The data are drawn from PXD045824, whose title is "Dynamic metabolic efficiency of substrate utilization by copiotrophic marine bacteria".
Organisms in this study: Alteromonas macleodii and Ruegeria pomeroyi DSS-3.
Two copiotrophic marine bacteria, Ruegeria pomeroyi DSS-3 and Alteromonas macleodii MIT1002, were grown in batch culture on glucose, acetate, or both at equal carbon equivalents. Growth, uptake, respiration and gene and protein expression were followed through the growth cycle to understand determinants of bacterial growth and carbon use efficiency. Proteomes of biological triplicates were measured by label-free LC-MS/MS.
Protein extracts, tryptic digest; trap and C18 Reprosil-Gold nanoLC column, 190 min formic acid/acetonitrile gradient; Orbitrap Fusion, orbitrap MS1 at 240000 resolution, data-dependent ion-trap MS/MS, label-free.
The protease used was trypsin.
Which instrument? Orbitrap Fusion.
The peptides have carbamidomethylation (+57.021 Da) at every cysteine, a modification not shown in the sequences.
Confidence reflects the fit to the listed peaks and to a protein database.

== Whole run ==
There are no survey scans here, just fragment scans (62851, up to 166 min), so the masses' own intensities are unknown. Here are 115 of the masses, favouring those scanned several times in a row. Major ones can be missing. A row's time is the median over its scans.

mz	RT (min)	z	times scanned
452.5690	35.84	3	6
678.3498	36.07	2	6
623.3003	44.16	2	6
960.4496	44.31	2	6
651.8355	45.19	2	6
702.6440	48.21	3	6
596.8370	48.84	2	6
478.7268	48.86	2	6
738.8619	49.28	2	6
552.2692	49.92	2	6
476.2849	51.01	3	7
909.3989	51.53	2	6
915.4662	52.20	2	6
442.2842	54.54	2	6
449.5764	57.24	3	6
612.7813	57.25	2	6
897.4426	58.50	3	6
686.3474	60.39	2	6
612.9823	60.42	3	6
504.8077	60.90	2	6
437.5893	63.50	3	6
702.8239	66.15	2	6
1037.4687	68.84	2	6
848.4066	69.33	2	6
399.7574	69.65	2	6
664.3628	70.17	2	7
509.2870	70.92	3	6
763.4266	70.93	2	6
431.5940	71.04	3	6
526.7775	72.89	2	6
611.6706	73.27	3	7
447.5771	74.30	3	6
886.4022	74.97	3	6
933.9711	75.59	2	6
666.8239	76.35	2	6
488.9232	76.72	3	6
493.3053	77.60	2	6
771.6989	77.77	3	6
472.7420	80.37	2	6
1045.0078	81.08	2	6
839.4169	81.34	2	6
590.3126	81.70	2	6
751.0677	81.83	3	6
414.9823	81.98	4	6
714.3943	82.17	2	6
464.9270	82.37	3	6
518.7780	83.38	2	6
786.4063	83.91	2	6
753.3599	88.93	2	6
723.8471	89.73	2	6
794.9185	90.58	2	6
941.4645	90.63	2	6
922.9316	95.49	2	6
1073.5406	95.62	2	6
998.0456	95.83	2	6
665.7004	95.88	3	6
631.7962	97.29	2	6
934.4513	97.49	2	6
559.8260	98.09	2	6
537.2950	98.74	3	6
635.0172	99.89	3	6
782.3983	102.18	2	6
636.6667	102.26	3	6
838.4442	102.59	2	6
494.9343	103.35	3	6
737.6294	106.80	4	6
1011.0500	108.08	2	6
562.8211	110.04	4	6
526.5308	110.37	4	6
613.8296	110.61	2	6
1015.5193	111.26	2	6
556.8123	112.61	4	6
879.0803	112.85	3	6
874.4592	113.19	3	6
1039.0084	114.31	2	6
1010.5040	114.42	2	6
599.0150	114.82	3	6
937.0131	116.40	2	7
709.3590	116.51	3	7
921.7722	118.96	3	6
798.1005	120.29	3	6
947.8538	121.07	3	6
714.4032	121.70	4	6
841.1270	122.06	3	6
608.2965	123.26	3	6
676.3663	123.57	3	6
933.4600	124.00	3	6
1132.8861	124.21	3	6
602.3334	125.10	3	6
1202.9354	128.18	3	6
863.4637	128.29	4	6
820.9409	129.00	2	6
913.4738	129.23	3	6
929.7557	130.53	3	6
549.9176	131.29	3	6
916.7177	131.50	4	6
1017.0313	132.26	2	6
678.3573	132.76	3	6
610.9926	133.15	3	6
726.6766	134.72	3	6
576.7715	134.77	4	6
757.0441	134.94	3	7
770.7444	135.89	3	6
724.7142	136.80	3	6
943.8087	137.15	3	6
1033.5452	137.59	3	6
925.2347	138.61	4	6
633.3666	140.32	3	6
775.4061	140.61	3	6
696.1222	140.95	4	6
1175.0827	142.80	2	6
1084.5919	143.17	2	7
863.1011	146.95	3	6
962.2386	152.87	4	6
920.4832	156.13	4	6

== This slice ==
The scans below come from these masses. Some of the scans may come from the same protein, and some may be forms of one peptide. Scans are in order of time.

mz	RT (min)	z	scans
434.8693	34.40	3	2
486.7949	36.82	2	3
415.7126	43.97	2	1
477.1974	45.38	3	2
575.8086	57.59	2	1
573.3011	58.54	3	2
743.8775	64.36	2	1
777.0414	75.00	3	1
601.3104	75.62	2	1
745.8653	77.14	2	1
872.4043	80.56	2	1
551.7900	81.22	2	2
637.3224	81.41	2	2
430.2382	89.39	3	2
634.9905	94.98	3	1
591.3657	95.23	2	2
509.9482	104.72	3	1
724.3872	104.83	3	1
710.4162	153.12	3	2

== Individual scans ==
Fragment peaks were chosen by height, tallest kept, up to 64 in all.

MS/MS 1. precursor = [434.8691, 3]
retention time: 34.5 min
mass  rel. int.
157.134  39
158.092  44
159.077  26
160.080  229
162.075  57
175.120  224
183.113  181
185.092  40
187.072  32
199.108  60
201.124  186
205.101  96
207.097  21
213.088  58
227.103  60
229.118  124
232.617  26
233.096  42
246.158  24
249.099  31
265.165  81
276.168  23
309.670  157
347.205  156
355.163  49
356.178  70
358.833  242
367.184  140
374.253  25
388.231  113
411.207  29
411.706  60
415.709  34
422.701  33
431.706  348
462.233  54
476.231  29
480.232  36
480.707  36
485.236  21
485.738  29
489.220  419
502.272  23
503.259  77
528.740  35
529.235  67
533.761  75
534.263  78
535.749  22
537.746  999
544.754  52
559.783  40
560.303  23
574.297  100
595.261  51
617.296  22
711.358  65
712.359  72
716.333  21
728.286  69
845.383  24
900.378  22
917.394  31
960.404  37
Likeliest peptide: LDPDEDRDATR [99%]
Labelled peaks: y1-NH3+ (158.092), int DA-CO (159.077), y1+ (175.120), int DP-CO (185.092), int DA (187.072), a2+ (201.124), int DP (213.088), b2+ (229.118), y2+ (276.168), y5++ (309.670), y3+ (347.205), y9+++ (358.833), y6++ (367.184), y7-H2O++ (422.701), y7++ (431.706), y4+ (462.233), y8-NH3++ (480.707), y8++ (489.220), y9-H2O++ (528.740), y9-NH3++ (529.235), y9++ (537.746), y10++ (595.261), y6-NH3+ (716.333), int PDEDRD (728.286), y7-NH3+ (845.383), y8-NH3+ (960.404)

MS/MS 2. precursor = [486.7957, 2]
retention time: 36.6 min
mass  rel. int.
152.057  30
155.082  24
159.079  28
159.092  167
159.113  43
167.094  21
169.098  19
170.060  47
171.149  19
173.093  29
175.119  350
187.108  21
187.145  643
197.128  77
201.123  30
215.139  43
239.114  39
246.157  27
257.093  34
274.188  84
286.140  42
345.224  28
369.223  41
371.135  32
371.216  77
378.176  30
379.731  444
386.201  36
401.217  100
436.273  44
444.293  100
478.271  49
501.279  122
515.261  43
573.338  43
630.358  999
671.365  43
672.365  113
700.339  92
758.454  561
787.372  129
Likeliest peptide: TLKGEVVAR [99%]
Labelled peaks: y1+ (175.119), a2+ (187.145), b2-H2O+ (197.128), b2+ (215.139), y2+ (246.157), int GEV (286.140), y3+ (345.224), y7-NH3++ (371.216), y7++ (379.731), y8++ (436.273), y4+ (444.293), y5+ (573.338), y6+ (630.358), y7+ (758.454)
Looks chimeric with: WSNANPER (2+), giving y3+ (401.217), y4+ (515.261), y6+ (700.339), y7+ (787.372)

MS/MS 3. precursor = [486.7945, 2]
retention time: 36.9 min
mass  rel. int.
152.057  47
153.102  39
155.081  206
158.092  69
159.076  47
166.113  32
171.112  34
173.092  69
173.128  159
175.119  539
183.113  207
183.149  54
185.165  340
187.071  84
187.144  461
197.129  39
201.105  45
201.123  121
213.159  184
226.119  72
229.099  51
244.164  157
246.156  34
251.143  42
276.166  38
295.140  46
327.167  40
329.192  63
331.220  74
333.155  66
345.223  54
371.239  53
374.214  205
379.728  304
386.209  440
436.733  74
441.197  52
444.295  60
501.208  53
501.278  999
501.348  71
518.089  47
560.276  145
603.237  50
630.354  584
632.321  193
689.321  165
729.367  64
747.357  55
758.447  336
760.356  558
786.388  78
The same precursor as scan 2 and at about the same time. Recurring here: that scan's y1+, y2+, y3+, y4+, y6+, y7+ and y7++.
Likeliest peptide: TLKGEVVAR [99%]
Labelled peaks: y1-NH3+ (158.092), y1+ (175.119), a2+ (187.144), b2-H2O+ (197.129), y2+ (246.156), y3+ (345.223), y7++ (379.728), y4+ (444.295), y6+ (630.354), y7+ (758.447)

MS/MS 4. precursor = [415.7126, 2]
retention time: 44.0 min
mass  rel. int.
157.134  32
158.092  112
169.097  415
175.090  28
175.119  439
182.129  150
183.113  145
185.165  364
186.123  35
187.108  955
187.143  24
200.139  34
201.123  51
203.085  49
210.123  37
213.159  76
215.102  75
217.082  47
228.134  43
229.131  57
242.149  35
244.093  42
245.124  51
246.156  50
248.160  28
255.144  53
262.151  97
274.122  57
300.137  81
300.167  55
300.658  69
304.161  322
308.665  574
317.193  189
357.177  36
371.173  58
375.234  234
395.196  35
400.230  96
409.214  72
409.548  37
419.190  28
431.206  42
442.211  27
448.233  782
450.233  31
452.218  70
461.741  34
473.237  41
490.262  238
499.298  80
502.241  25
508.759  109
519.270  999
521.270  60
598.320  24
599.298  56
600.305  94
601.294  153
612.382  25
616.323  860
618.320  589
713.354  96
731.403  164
Likeliest peptide: DVPAMAAR [99%]
Labelled peaks: y1-NH3+ (158.092), int PA (169.097), int AM-CO (175.090), y1+ (175.119), a2+ (187.108), int AM (203.085), b2+ (215.102), y2-NH3+ (229.131), y2+ (246.156), int AMA (274.122), int PAM (300.137), y3-NH3+ (300.167), y6++ (308.665), y3+ (317.193), int PAMA (371.173), y4-NH3+ (431.206), int PAMAA (442.211), y4+ (448.233), y5-NH3+ (502.241), y5+ (519.270), y6-NH3+ (599.298), y6+ (616.323)
Looks chimeric with: VLQDISR (2+), giving b2+ (213.159), y2+ (262.151), y3+ (375.234), y4+ (490.262), y5+ (618.320), y6+ (731.403)

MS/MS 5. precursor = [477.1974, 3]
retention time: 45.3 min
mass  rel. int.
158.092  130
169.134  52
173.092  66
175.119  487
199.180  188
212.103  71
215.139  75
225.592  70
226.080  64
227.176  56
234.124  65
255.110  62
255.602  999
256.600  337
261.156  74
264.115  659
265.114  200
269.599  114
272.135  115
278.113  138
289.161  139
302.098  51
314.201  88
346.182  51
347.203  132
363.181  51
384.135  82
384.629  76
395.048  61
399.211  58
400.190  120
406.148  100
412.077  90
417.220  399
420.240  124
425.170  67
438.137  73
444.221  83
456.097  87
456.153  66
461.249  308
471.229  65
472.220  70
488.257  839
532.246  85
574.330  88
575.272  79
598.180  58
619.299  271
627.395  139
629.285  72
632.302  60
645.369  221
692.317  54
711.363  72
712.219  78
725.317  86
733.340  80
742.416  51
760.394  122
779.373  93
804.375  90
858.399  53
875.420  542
Likeliest peptide: no reliable match

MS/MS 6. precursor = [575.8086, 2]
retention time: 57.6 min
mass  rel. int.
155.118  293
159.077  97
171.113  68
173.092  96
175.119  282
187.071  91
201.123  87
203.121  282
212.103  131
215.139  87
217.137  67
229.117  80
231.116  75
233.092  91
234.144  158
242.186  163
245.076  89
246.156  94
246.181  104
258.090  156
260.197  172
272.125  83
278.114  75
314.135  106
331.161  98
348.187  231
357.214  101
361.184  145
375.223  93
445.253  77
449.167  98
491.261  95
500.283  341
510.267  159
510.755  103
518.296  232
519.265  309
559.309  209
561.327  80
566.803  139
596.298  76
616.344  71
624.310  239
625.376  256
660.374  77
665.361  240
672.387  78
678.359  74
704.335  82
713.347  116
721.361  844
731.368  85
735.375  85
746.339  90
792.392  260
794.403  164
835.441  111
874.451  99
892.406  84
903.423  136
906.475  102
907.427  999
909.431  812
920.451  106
Likeliest peptide: LKDEFGLNSK [99%]
Labelled peaks: y2+ (234.144), b2+ (242.186), y3-NH3+ (331.161), y3+ (348.187), b3+ (357.214), int DEFG (449.167), y5-H2O+ (500.283), y9-NH3++ (510.755), y5+ (518.296), y9++ (519.265), parent-H2O++ (566.803), y6+ (665.361), y7+ (794.403), y8-NH3+ (892.406), y8+ (909.431)
Looks chimeric with: VMQACSVDLK (2+), giving b2+ (231.116), y2+ (260.197), y3+ (375.223), y5+ (561.327), y7+ (792.392), y8+ (920.451)

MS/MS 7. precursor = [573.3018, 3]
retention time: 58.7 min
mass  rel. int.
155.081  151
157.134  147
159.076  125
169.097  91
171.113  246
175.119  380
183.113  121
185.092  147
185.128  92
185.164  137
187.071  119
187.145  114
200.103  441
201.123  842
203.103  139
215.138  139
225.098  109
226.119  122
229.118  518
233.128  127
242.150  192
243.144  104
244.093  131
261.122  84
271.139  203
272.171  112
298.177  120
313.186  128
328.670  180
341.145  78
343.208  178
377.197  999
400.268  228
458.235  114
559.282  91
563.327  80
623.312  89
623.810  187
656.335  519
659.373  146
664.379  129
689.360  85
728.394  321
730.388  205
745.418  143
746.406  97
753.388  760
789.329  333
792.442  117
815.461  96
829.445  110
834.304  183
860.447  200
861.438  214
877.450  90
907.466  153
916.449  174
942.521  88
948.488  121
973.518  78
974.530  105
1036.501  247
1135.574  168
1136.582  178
Likeliest peptide: AGAAALQVEDQTYPKR [99%]
Labelled peaks: y1+ (175.119), b3+ (200.103), a4+ (243.144), b4+ (271.139), y3+ (400.268), y9-H2O++ (559.282), y4+ (563.327), y10-H2O++ (623.312), y10-NH3++ (623.810), y5+ (664.379), y6+ (792.442), y7+ (907.466), y8+ (1036.501), y9+ (1135.574), y9+ M+1 (1136.582)

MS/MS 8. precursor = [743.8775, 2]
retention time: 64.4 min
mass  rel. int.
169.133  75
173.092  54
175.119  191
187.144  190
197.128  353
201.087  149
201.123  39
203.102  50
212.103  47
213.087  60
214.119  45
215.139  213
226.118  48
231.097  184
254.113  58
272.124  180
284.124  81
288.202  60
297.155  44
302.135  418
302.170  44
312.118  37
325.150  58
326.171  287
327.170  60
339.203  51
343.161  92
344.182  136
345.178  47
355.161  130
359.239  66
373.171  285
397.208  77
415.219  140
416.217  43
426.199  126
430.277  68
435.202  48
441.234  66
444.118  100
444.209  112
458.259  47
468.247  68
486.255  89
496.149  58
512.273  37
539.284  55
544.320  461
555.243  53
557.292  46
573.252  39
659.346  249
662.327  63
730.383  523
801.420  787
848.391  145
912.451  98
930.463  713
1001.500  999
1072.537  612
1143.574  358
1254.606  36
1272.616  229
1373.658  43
Likeliest peptide: ITEAAAEAADNAALR [99%]
Labelled peaks: int EA-CO (173.092), y1+ (175.119), a2+ (187.144), b2-H2O+ (197.128), int EA (201.087), int TE-CO (203.102), int TE-H2O (213.087), int AAA (214.119), b2+ (215.139), int TE (231.097), int EAA-H2O (254.113), int EAA (272.124), int TEA-H2O (284.124), y2+ (288.202), int TEA (302.135), b3-H2O+ (326.171), int EAAA (343.161), b3+ (344.182), y3+ (359.239), int TEAA (373.171), b4-H2O+ (397.208), b4+ (415.219), y4+ (430.277), a5+ (458.259), b5-H2O+ (468.247), b5+ (486.255), b6-H2O+ (539.284), y5+ (544.320), b6+ (557.292), y6+ (659.346), y7+ (730.383), y8+ (801.420), y9-H2O+ (912.451), y9+ (930.463), y10+ (1001.500), y11+ (1072.537), y12+ (1143.574), y13-H2O+ (1254.606), y13+ (1272.616), y14+ (1373.658)

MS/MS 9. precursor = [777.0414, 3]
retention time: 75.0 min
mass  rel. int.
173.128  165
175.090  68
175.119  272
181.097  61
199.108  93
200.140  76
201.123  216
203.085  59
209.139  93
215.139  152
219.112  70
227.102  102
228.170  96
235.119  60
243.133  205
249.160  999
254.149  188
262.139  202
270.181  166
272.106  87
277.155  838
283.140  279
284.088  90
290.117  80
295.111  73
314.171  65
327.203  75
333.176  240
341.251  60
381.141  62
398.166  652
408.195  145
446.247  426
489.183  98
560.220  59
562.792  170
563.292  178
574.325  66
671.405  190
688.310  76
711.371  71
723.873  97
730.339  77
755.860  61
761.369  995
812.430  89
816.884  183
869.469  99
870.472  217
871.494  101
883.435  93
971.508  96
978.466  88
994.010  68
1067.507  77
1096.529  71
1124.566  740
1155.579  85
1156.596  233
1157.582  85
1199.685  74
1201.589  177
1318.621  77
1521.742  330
Likeliest peptide: LYMASIEPGQDPSQTHQIADK [90%]
Labelled peaks: int SI-CO (173.128), int MA-CO (175.090), int EP-CO (199.108), int SI (201.123), int MA (203.085), int IE-CO (215.139), int EP (227.102), int IE (243.133), a2+ (249.160), y2+ (262.139), int MAS-H2O (272.106), b2+ (277.155), int PGQ (283.140), int MAS (290.117), int YM (295.111), y3+ (333.176), int PGQD (398.166), b3+ (408.195), y10++ (562.792), y10++ M+1 (563.292), y5+ (574.325), y6+ (711.371), y14++ (761.369), y7+ (812.430), y15-H2O++ (816.884), y10+ (1124.566), y14+ (1521.742)

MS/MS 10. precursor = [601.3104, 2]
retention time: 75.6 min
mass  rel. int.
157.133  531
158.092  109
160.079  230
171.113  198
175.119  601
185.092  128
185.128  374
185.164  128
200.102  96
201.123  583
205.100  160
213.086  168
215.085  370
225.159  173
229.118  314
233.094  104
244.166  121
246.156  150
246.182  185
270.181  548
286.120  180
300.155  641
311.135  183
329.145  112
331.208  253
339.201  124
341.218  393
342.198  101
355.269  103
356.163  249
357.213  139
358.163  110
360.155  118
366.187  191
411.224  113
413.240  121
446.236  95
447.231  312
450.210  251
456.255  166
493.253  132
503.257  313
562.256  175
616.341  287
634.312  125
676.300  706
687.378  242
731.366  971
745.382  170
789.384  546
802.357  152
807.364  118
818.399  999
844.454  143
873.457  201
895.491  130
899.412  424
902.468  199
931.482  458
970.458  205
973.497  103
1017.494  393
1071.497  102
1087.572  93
Likeliest peptide: ALDLLNDSNAR [99%]
Labelled peaks: a2+ (157.133), y1-NH3+ (158.092), y1+ (175.119), b2+ (185.128), y2+ (246.156), b3+ (300.155), int LLN (341.218), b4+ (413.240), y4+ (447.231), y5+ (562.256), y6+ (676.300), y7+ (789.384), y8+ (902.468), y9+ (1017.494)
Looks chimeric with: LGVISPSGLSDR (2+), giving b2+ (171.113), b3+ (270.181), y6+ (634.312), y7+ (731.366), y8+ (818.399), y9+ (931.482), y11+ (1087.572)

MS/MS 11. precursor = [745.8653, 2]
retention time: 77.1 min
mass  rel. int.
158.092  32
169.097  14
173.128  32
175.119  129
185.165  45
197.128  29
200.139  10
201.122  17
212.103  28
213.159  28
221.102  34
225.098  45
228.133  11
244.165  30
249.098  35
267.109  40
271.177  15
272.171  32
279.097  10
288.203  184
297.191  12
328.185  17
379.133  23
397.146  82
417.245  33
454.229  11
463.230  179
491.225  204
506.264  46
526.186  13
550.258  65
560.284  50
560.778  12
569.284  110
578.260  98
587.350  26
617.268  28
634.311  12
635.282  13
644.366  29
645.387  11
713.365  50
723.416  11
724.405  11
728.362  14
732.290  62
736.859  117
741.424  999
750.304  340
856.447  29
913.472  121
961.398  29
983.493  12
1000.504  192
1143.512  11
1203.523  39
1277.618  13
Likeliest peptide: (-17.03)-QLEHSGDPGGIEIR [99%]
Labelled peaks: y1-NH3+ (158.092), y1+ (175.119), a2+ (197.128), int PGG (212.103), int HS (225.098), int GGI (228.133), int EH-H2O (249.098), int EH (267.109), y2-NH3+ (271.177), y2+ (288.203), int HSGD (397.146), y3+ (417.245), int PGGIE (454.229), a4+ (463.230), b4+ (491.225), a5+ (550.258), y11-H2O++ (560.284), y11++ (569.284), b5+ (578.260), y5+ (587.350), b6-H2O+ (617.268), b6+ (635.282), y6+ (644.366), y7-H2O+ (723.416), b7-H2O+ (732.290), parent-H2O++ (736.859), y7+ (741.424), b7+ (750.304), y8+ (856.447), y9+ (913.472), b10+ (961.398), y10+ (1000.504), b12+ (1203.523)

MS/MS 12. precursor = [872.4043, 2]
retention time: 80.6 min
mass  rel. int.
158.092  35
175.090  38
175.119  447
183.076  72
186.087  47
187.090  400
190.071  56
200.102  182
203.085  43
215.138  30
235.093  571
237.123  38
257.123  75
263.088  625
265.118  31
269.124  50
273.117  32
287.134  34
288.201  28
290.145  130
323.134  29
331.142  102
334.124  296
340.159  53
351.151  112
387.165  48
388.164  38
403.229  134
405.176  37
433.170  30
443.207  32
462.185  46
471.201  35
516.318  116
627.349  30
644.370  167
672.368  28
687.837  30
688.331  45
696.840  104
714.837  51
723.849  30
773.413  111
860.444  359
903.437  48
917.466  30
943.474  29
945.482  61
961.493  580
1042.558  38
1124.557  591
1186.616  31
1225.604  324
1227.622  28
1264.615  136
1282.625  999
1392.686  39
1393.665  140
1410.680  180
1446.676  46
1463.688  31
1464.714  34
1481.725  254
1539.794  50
Likeliest peptide: MMAQGTYTSEQLLDR [99%]
Labelled peaks: y1-NH3+ (158.092), int MA-CO (175.090), y1+ (175.119), int QG (186.087), int AQ (200.102), int MA (203.085), a2+ (235.093), int TY-CO (237.123), int AQG (257.123), b2+ (263.088), int TY (265.118), int QGT-H2O (269.124), y2-NH3+ (273.117), int QGT (287.134), y2+ (290.145), int MAQ (331.142), b3+ (334.124), int MAQG (388.164), y3+ (403.229), b4+ (462.185), y4+ (516.318), y5-NH3+ (627.349), y5+ (644.370), y12-H2O++ (696.840), y6+ (773.413), y7+ (860.444), y8-H2O+ (943.474), y8+ (961.493), y9+ (1124.557), y10+ (1225.604), y11-H2O+ (1264.615), y11+ (1282.625), y12-NH3+ (1393.665), y12+ (1410.680), y13+ (1481.725)

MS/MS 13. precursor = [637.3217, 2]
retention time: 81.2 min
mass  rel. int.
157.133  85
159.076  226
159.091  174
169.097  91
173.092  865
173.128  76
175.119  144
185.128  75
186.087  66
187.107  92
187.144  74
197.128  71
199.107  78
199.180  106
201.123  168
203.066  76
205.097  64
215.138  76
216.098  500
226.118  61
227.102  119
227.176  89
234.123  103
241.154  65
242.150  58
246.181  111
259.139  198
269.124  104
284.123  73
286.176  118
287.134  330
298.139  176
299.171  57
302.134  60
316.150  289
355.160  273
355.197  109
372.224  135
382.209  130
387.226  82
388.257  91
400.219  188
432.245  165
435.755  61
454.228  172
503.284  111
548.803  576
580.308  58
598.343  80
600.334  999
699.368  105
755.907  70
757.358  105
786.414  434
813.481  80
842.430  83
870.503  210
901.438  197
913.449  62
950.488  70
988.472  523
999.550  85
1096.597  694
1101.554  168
Likeliest peptide: TALSDWPAGEVK [99%]
Labelled peaks: imm W (159.091), b2+ (173.092), int PAG (226.118), y2+ (246.181), b3+ (286.176), int LSD-H2O (298.139), int LSD (316.150), int PAGE (355.160), b4-H2O+ (355.197), y4+ (432.245), int PAGEV (454.228), y5+ (503.284), y6+ (600.334), y7+ (786.414), y8+ (901.438), y9+ (988.472), y10+ (1101.554)
Looks chimeric with: TGGALISDVPEGPAKEAGLK (3+), giving b2+ (159.076), b3+ (216.098), b4+ (287.134), y4+ (388.257), b5+ (400.219), y8+ (813.481), y9+ (870.503), y10+ (999.550), y11+ (1096.597)

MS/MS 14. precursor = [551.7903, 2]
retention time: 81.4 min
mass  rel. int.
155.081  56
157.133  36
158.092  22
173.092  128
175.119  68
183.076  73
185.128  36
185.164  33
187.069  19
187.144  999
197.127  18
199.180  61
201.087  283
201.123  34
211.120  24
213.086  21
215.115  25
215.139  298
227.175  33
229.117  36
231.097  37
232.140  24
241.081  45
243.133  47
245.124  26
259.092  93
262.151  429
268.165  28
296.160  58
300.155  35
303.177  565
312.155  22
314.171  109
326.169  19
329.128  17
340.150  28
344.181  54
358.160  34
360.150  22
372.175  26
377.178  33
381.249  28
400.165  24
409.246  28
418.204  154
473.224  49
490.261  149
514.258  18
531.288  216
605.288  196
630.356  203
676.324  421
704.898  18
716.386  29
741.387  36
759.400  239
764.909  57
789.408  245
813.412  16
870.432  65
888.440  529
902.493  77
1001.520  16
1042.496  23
Likeliest peptide: EALLADIDSR [99%]
Labelled peaks: y1-NH3+ (158.092), a2+ (173.092), y1+ (175.119), b2-H2O+ (183.076), b2+ (201.087), y2-NH3+ (245.124), y2+ (262.151), b3-H2O+ (296.160), int LAD (300.155), b3+ (314.171), y3-NH3+ (360.150), y3+ (377.178), b4-H2O+ (409.246), y4+ (490.261), y5+ (605.288), y6+ (676.324), y7+ (789.408), y8+ (902.493)
Looks chimeric with: TLEEVLDARG (2+), giving b2+ (215.139), y2+ (232.140), y3+ (303.177), b3+ (344.181), y4+ (418.204), b4+ (473.224), y5+ (531.288), y6+ (630.356), y7+ (759.400), y8+ (888.440), y9+ (1001.520)

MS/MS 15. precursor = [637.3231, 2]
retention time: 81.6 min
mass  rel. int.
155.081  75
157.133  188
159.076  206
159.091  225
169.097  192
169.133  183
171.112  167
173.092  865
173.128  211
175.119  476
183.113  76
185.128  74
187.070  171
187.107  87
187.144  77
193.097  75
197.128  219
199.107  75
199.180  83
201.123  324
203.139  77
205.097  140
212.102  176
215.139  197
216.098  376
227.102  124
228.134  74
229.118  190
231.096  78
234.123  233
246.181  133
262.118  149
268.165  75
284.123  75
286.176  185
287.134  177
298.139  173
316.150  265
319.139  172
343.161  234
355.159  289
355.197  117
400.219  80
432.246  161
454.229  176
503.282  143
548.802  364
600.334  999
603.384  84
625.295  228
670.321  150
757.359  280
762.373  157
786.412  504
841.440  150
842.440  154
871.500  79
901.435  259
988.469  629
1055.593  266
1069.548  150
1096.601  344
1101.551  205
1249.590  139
The same precursor as scan 13 and at about the same time. The peaks in common include that scan's y2+, y4+, y5+, y6+, y7+, y8+, y9+ and y10+.
Likeliest peptide: TALSDWPAGEVK [99%]
Labelled peaks: b2-H2O+ (155.081), imm W (159.091), b2+ (173.092), y2+ (246.181), b3-H2O+ (268.165), b3+ (286.176), int LSD-H2O (298.139), int LSD (316.150), int PAGE (355.159), b4-H2O+ (355.197), y4+ (432.246), int PAGEV (454.229), y5+ (503.282), y6+ (600.334), y7+ (786.412), y8+ (901.435), y9+ (988.469), y10+ (1101.551)
Looks chimeric with: TGGALISDVPEGPAKEAGLK (3+), giving b2+ (159.076), b3+ (216.098), b4+ (287.134), b5+ (400.219), y11+ (1096.601)

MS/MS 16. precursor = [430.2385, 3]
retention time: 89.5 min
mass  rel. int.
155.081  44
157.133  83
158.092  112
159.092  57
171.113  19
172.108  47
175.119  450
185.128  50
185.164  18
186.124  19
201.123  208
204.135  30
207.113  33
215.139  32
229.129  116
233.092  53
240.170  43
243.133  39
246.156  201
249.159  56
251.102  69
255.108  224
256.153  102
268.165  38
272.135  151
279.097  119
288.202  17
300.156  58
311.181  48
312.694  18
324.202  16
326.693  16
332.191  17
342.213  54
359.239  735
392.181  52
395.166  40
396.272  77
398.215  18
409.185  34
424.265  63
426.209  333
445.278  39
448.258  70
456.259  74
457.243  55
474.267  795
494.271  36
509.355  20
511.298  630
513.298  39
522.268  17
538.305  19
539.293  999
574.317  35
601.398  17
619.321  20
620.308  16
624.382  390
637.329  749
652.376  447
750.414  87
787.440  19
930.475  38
Likeliest peptide: DRPGLLYDLAR [99%]
Labelled peaks: int PG (155.081), int LA-CO (157.133), y1-NH3+ (158.092), int GL (171.113), y1+ (175.119), int LA (185.128), y2-NH3+ (229.129), y2+ (246.156), int YD-CO (251.102), b2-NH3+ (255.108), int PGL (268.165), b2+ (272.135), int YD (279.097), int DLA (300.156), int RPG (311.181), b6++ (326.693), y3-NH3+ (342.213), y3+ (359.239), int LYD (392.181), a4+ (398.215), b4-NH3+ (409.185), int RPGL (424.265), b4+ (426.209), y4-H2O+ (456.259), y4-NH3+ (457.243), y4+ (474.267), a5+ (511.298), b5-NH3+ (522.268), b5+ (539.293), y5-H2O+ (619.321), y5-NH3+ (620.308), a6+ (624.382), y5+ (637.329), b6+ (652.376), y6+ (750.414), b8+ (930.475)

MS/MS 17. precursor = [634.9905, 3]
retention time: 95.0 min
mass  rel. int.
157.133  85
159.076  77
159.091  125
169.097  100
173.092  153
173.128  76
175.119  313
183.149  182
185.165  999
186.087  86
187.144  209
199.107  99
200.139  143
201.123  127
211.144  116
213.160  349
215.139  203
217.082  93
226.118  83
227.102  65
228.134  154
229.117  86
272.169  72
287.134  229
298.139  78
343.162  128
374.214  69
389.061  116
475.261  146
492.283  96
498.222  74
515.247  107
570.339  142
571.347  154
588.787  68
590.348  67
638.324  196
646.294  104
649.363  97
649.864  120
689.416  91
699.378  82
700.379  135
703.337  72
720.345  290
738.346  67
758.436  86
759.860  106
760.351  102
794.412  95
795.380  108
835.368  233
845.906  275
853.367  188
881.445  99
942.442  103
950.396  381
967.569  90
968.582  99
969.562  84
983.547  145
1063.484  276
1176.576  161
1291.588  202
Likeliest peptide: LVTANLDLIDDGMRNDK [99%]
Labelled peaks: a2+ (185.165), b2+ (213.160), int TAN (287.134), int NLD (343.162), y10++ (588.787), y11++ (646.294), y6+ (720.345), y13++ (759.860), y14++ (795.380), y7+ (835.368), y15++ (845.906), y8+ (950.396), y9+ (1063.484), y10+ (1176.576), y11+ (1291.588)

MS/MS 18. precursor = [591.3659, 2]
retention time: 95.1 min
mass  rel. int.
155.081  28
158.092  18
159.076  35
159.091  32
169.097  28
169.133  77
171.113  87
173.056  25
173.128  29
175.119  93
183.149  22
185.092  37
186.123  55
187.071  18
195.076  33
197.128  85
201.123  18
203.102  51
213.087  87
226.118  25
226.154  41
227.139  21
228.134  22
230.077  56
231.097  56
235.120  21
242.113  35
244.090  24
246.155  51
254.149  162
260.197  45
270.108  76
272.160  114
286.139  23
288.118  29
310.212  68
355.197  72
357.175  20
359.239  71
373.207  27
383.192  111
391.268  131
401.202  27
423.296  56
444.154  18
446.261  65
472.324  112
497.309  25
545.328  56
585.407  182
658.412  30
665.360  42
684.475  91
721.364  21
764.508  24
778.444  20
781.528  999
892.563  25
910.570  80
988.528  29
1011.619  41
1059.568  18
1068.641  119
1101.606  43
Likeliest peptide: LGTEPVLLIAR [99%]
Labelled peaks: y1-NH3+ (158.092), int GT (159.076), int PV-CO (169.133), b2+ (171.113), y1+ (175.119), int PV (197.128), int TE-CO (203.102), int TE-H2O (213.087), int TE (231.097), y2+ (246.155), b3-H2O+ (254.149), int GTE-H2O (270.108), b3+ (272.160), int GTE (288.118), int PVL (310.212), y3+ (359.239), a4+ (373.207), b4-H2O+ (383.192), y7++ (391.268), b4+ (401.202), int PVLL (423.296), y4+ (472.324), y9-H2O++ (497.309), y5+ (585.407), y6+ (684.475), y7-NH3+ (764.508), y7+ (781.528), y8-H2O+ (892.563), y8+ (910.570), y9+ (1011.619), y10+ (1068.641)

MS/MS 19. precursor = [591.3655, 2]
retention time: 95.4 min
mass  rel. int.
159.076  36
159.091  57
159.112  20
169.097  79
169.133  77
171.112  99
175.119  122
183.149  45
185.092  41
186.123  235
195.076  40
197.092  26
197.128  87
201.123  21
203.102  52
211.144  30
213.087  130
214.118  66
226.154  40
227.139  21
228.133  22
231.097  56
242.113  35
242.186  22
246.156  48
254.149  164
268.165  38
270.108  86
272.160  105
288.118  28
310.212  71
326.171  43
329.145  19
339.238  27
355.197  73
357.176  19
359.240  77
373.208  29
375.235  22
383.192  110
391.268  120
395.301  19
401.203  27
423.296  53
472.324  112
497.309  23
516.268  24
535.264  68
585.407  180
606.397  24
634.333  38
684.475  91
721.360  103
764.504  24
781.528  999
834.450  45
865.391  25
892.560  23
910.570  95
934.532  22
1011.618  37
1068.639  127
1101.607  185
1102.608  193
The same precursor as scan 18 and at about the same time. The peaks in common include that scan's y4+, y5+, y6+, y7+, y7++, y8+, y9+ and y10+.
Likeliest peptide: LGTEPVLLIAR [99%]
Labelled peaks: int GT (159.076), int PV-CO (169.133), b2+ (171.112), y1+ (175.119), int PV (197.128), int TE-CO (203.102), int TE-H2O (213.087), int TE (231.097), y2+ (246.156), b3-H2O+ (254.149), int GTE-H2O (270.108), b3+ (272.160), int GTE (288.118), int PVL (310.212), int EPV (326.171), y3+ (359.240), a4+ (373.208), b4-H2O+ (383.192), y7++ (391.268), b4+ (401.203), int PVLL (423.296), y4+ (472.324), y9-H2O++ (497.309), y5+ (585.407), y6+ (684.475), y7-NH3+ (764.504), y7+ (781.528), y8-H2O+ (892.560), y8+ (910.570), y9+ (1011.618), y10+ (1068.639)
Looks chimeric with: NVDPLKPAVLSVCSLR (3+), giving b2+ (214.118), b3+ (329.145), y3+ (375.235), y4+ (535.264), y5+ (634.333), y6+ (721.360), y7+ (834.450), b9+ (934.532), y10+ (1101.607)

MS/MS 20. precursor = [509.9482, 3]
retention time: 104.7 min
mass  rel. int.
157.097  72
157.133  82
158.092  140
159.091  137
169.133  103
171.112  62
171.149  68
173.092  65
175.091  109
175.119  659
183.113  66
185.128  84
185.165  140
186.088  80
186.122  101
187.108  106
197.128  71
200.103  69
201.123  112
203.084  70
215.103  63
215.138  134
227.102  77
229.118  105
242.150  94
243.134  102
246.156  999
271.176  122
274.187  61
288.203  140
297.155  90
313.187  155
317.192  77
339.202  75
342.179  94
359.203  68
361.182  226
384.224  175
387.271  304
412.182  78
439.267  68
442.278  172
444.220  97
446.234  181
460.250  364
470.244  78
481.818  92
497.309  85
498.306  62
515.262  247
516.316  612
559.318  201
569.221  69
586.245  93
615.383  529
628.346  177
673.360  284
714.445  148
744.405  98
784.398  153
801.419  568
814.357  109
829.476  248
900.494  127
Likeliest peptide: MAGALALVGANVVDAR [99%]
Labelled peaks: int VG (157.097), int AL-CO (157.133), y1-NH3+ (158.092), a2+ (175.091), y1+ (175.119), int AL (185.128), int AN (186.088), int VD-CO (187.108), int AGA (200.103), b2+ (203.084), int VD (215.103), int GAL (242.150), y2+ (246.156), int NVV (313.187), int VGAN (342.179), y3+ (361.182), int ANVV (384.224), y4+ (460.250), b6+ (515.262), y5+ (559.318), b7+ (628.346), y6+ (673.360), y7+ (744.405), y8-NH3+ (784.398), y8+ (801.419), y9+ (900.494)

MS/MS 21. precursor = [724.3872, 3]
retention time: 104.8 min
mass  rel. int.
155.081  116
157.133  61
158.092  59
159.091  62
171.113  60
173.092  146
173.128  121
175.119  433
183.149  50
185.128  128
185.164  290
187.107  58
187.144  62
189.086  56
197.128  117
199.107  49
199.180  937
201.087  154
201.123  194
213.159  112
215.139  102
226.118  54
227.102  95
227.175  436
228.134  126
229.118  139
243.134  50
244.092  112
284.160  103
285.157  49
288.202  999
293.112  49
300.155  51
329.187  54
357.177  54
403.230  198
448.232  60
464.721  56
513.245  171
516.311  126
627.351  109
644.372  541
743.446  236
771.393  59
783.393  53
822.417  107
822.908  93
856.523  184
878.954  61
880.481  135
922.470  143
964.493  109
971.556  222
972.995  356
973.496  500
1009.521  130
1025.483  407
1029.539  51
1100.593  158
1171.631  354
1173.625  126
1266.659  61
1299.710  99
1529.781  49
Likeliest peptide: ILTSLNDDKAEDLVQIDLR [99%]
Labelled peaks: y1-NH3+ (158.092), int AE-CO (173.092), int SL-CO (173.128), y1+ (175.119), int LV-CO (185.164), int LT-CO (187.144), int TS (189.086), int LT-H2O (197.128), a2+ (199.180), int AE (201.087), int SL (201.123), int LV (213.159), int LT (215.139), b2+ (227.175), int LN (228.134), int DL (229.118), y2+ (288.202), int QID (357.177), y3+ (403.230), y4+ (516.311), y5-NH3+ (627.351), y5+ (644.372), y6+ (743.446), y14++ (822.417), y7+ (856.523), y15++ (878.954), y16++ (922.470), y17-NH3++ (964.493), y8+ (971.556), y17++ (972.995), y17++ M+1 (973.496), y18++ (1029.539), y9+ (1100.593), y10+ (1171.631), y13+ (1529.781)

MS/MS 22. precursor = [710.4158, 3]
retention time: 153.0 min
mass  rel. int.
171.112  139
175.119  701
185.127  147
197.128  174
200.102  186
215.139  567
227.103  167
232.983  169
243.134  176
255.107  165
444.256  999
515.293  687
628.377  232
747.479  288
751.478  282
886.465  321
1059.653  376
Likeliest peptide: APVPLGVILAQLAEELAPTAR [90%]
Labelled peaks: int LG (171.112), y1+ (175.119), int LA (185.127), int PV (197.128), int AQ (200.102), int EL-CO (215.139), int EL (243.134), y4+ (444.256), y5+ (515.293), y6+ (628.377), b8+ (747.479), y8+ (886.465), b11+ (1059.653)

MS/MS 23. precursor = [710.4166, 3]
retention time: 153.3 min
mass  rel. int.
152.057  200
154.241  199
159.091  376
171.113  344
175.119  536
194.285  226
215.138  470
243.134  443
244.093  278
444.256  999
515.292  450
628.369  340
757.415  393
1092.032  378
The same precursor as scan 22 and at about the same time. The peaks in common include that scan's y1+, y4+ and y5+.
Likeliest peptide: APVPLGVILAQLAEELAPTAR [90%]
Labelled peaks: int LG (171.113), y1+ (175.119), int EL-CO (215.138), int EL (243.134), y4+ (444.256), y5+ (515.292), y7+ (757.415)

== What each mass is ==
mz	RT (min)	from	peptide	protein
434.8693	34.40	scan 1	LDPDEDRDATR	glnD
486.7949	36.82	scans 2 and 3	TLKGEVVAR	glnD
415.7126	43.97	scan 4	DVPAMAAR	SURF1-like protein (Q5LNY1)
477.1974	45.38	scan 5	not assigned	-
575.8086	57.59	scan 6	LKDEFGLNSK	rsfS
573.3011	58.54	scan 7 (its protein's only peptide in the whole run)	AGAAALQVEDQTYPKR	2-methylisocitrate lyase (Q5LTE4) (rests on one peptide)
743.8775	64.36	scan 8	ITEAAAEAADNAALR	glnD
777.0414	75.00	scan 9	LYMASIEPGQDPSQTHQIADK	histidine kinase (Q5LTA9)
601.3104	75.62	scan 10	ALDLLNDSNAR	histidine kinase (Q5LTA9)
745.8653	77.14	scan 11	(-17.03)-QLEHSGDPGGIEIR	glnD
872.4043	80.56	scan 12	MMAQGTYTSEQLLDR	rsfS
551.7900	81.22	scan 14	EALLADIDSR	SURF1-like protein (Q5LNY1)
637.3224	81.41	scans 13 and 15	TALSDWPAGEVK	glnD
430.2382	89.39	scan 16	DRPGLLYDLAR	glnD
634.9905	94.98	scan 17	LVTANLDLIDDGMRNDK	glnD
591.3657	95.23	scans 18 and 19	LGTEPVLLIAR	SURF1-like protein (Q5LNY1)
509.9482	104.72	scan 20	MAGALALVGANVVDAR	glnD
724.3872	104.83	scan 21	ILTSLNDDKAEDLVQIDLR	rsfS
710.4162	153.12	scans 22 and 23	APVPLGVILAQLAEELAPTAR	histidine kinase (Q5LTA9)

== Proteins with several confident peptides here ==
- Scans 1, 2, 3, 8, 11, 13, 15, 16, 17 and 20: 8 peptides of Bifunctional uridylyltransferase/uridylyl-removing enzyme (glnD, Q5LWE5). These scans cover residues 11-25, 408-424, 656-667, 695-719, 734-749, 787-795 and 836-846 of its 908 residues.
- Scans 4, 14, 18 and 19: 3 peptides of SURF1-like protein (SPO3072, Q5LNY1). These scans cover residues 33-42 and 153-171 of its 223 residues.
- Scans 6, 12 and 21: 3 peptides of Ribosomal silencing factor RsfS (rsfS, Q5LX03). These scans cover residues 9-42 and 73-82 of its 128 residues.
- Scans 9, 10, 22 and 23: 3 peptides of histidine kinase (SPO1505, Q5LTA9). These scans cover residues 64-74, 395-415 and 446-466 of its 737 residues.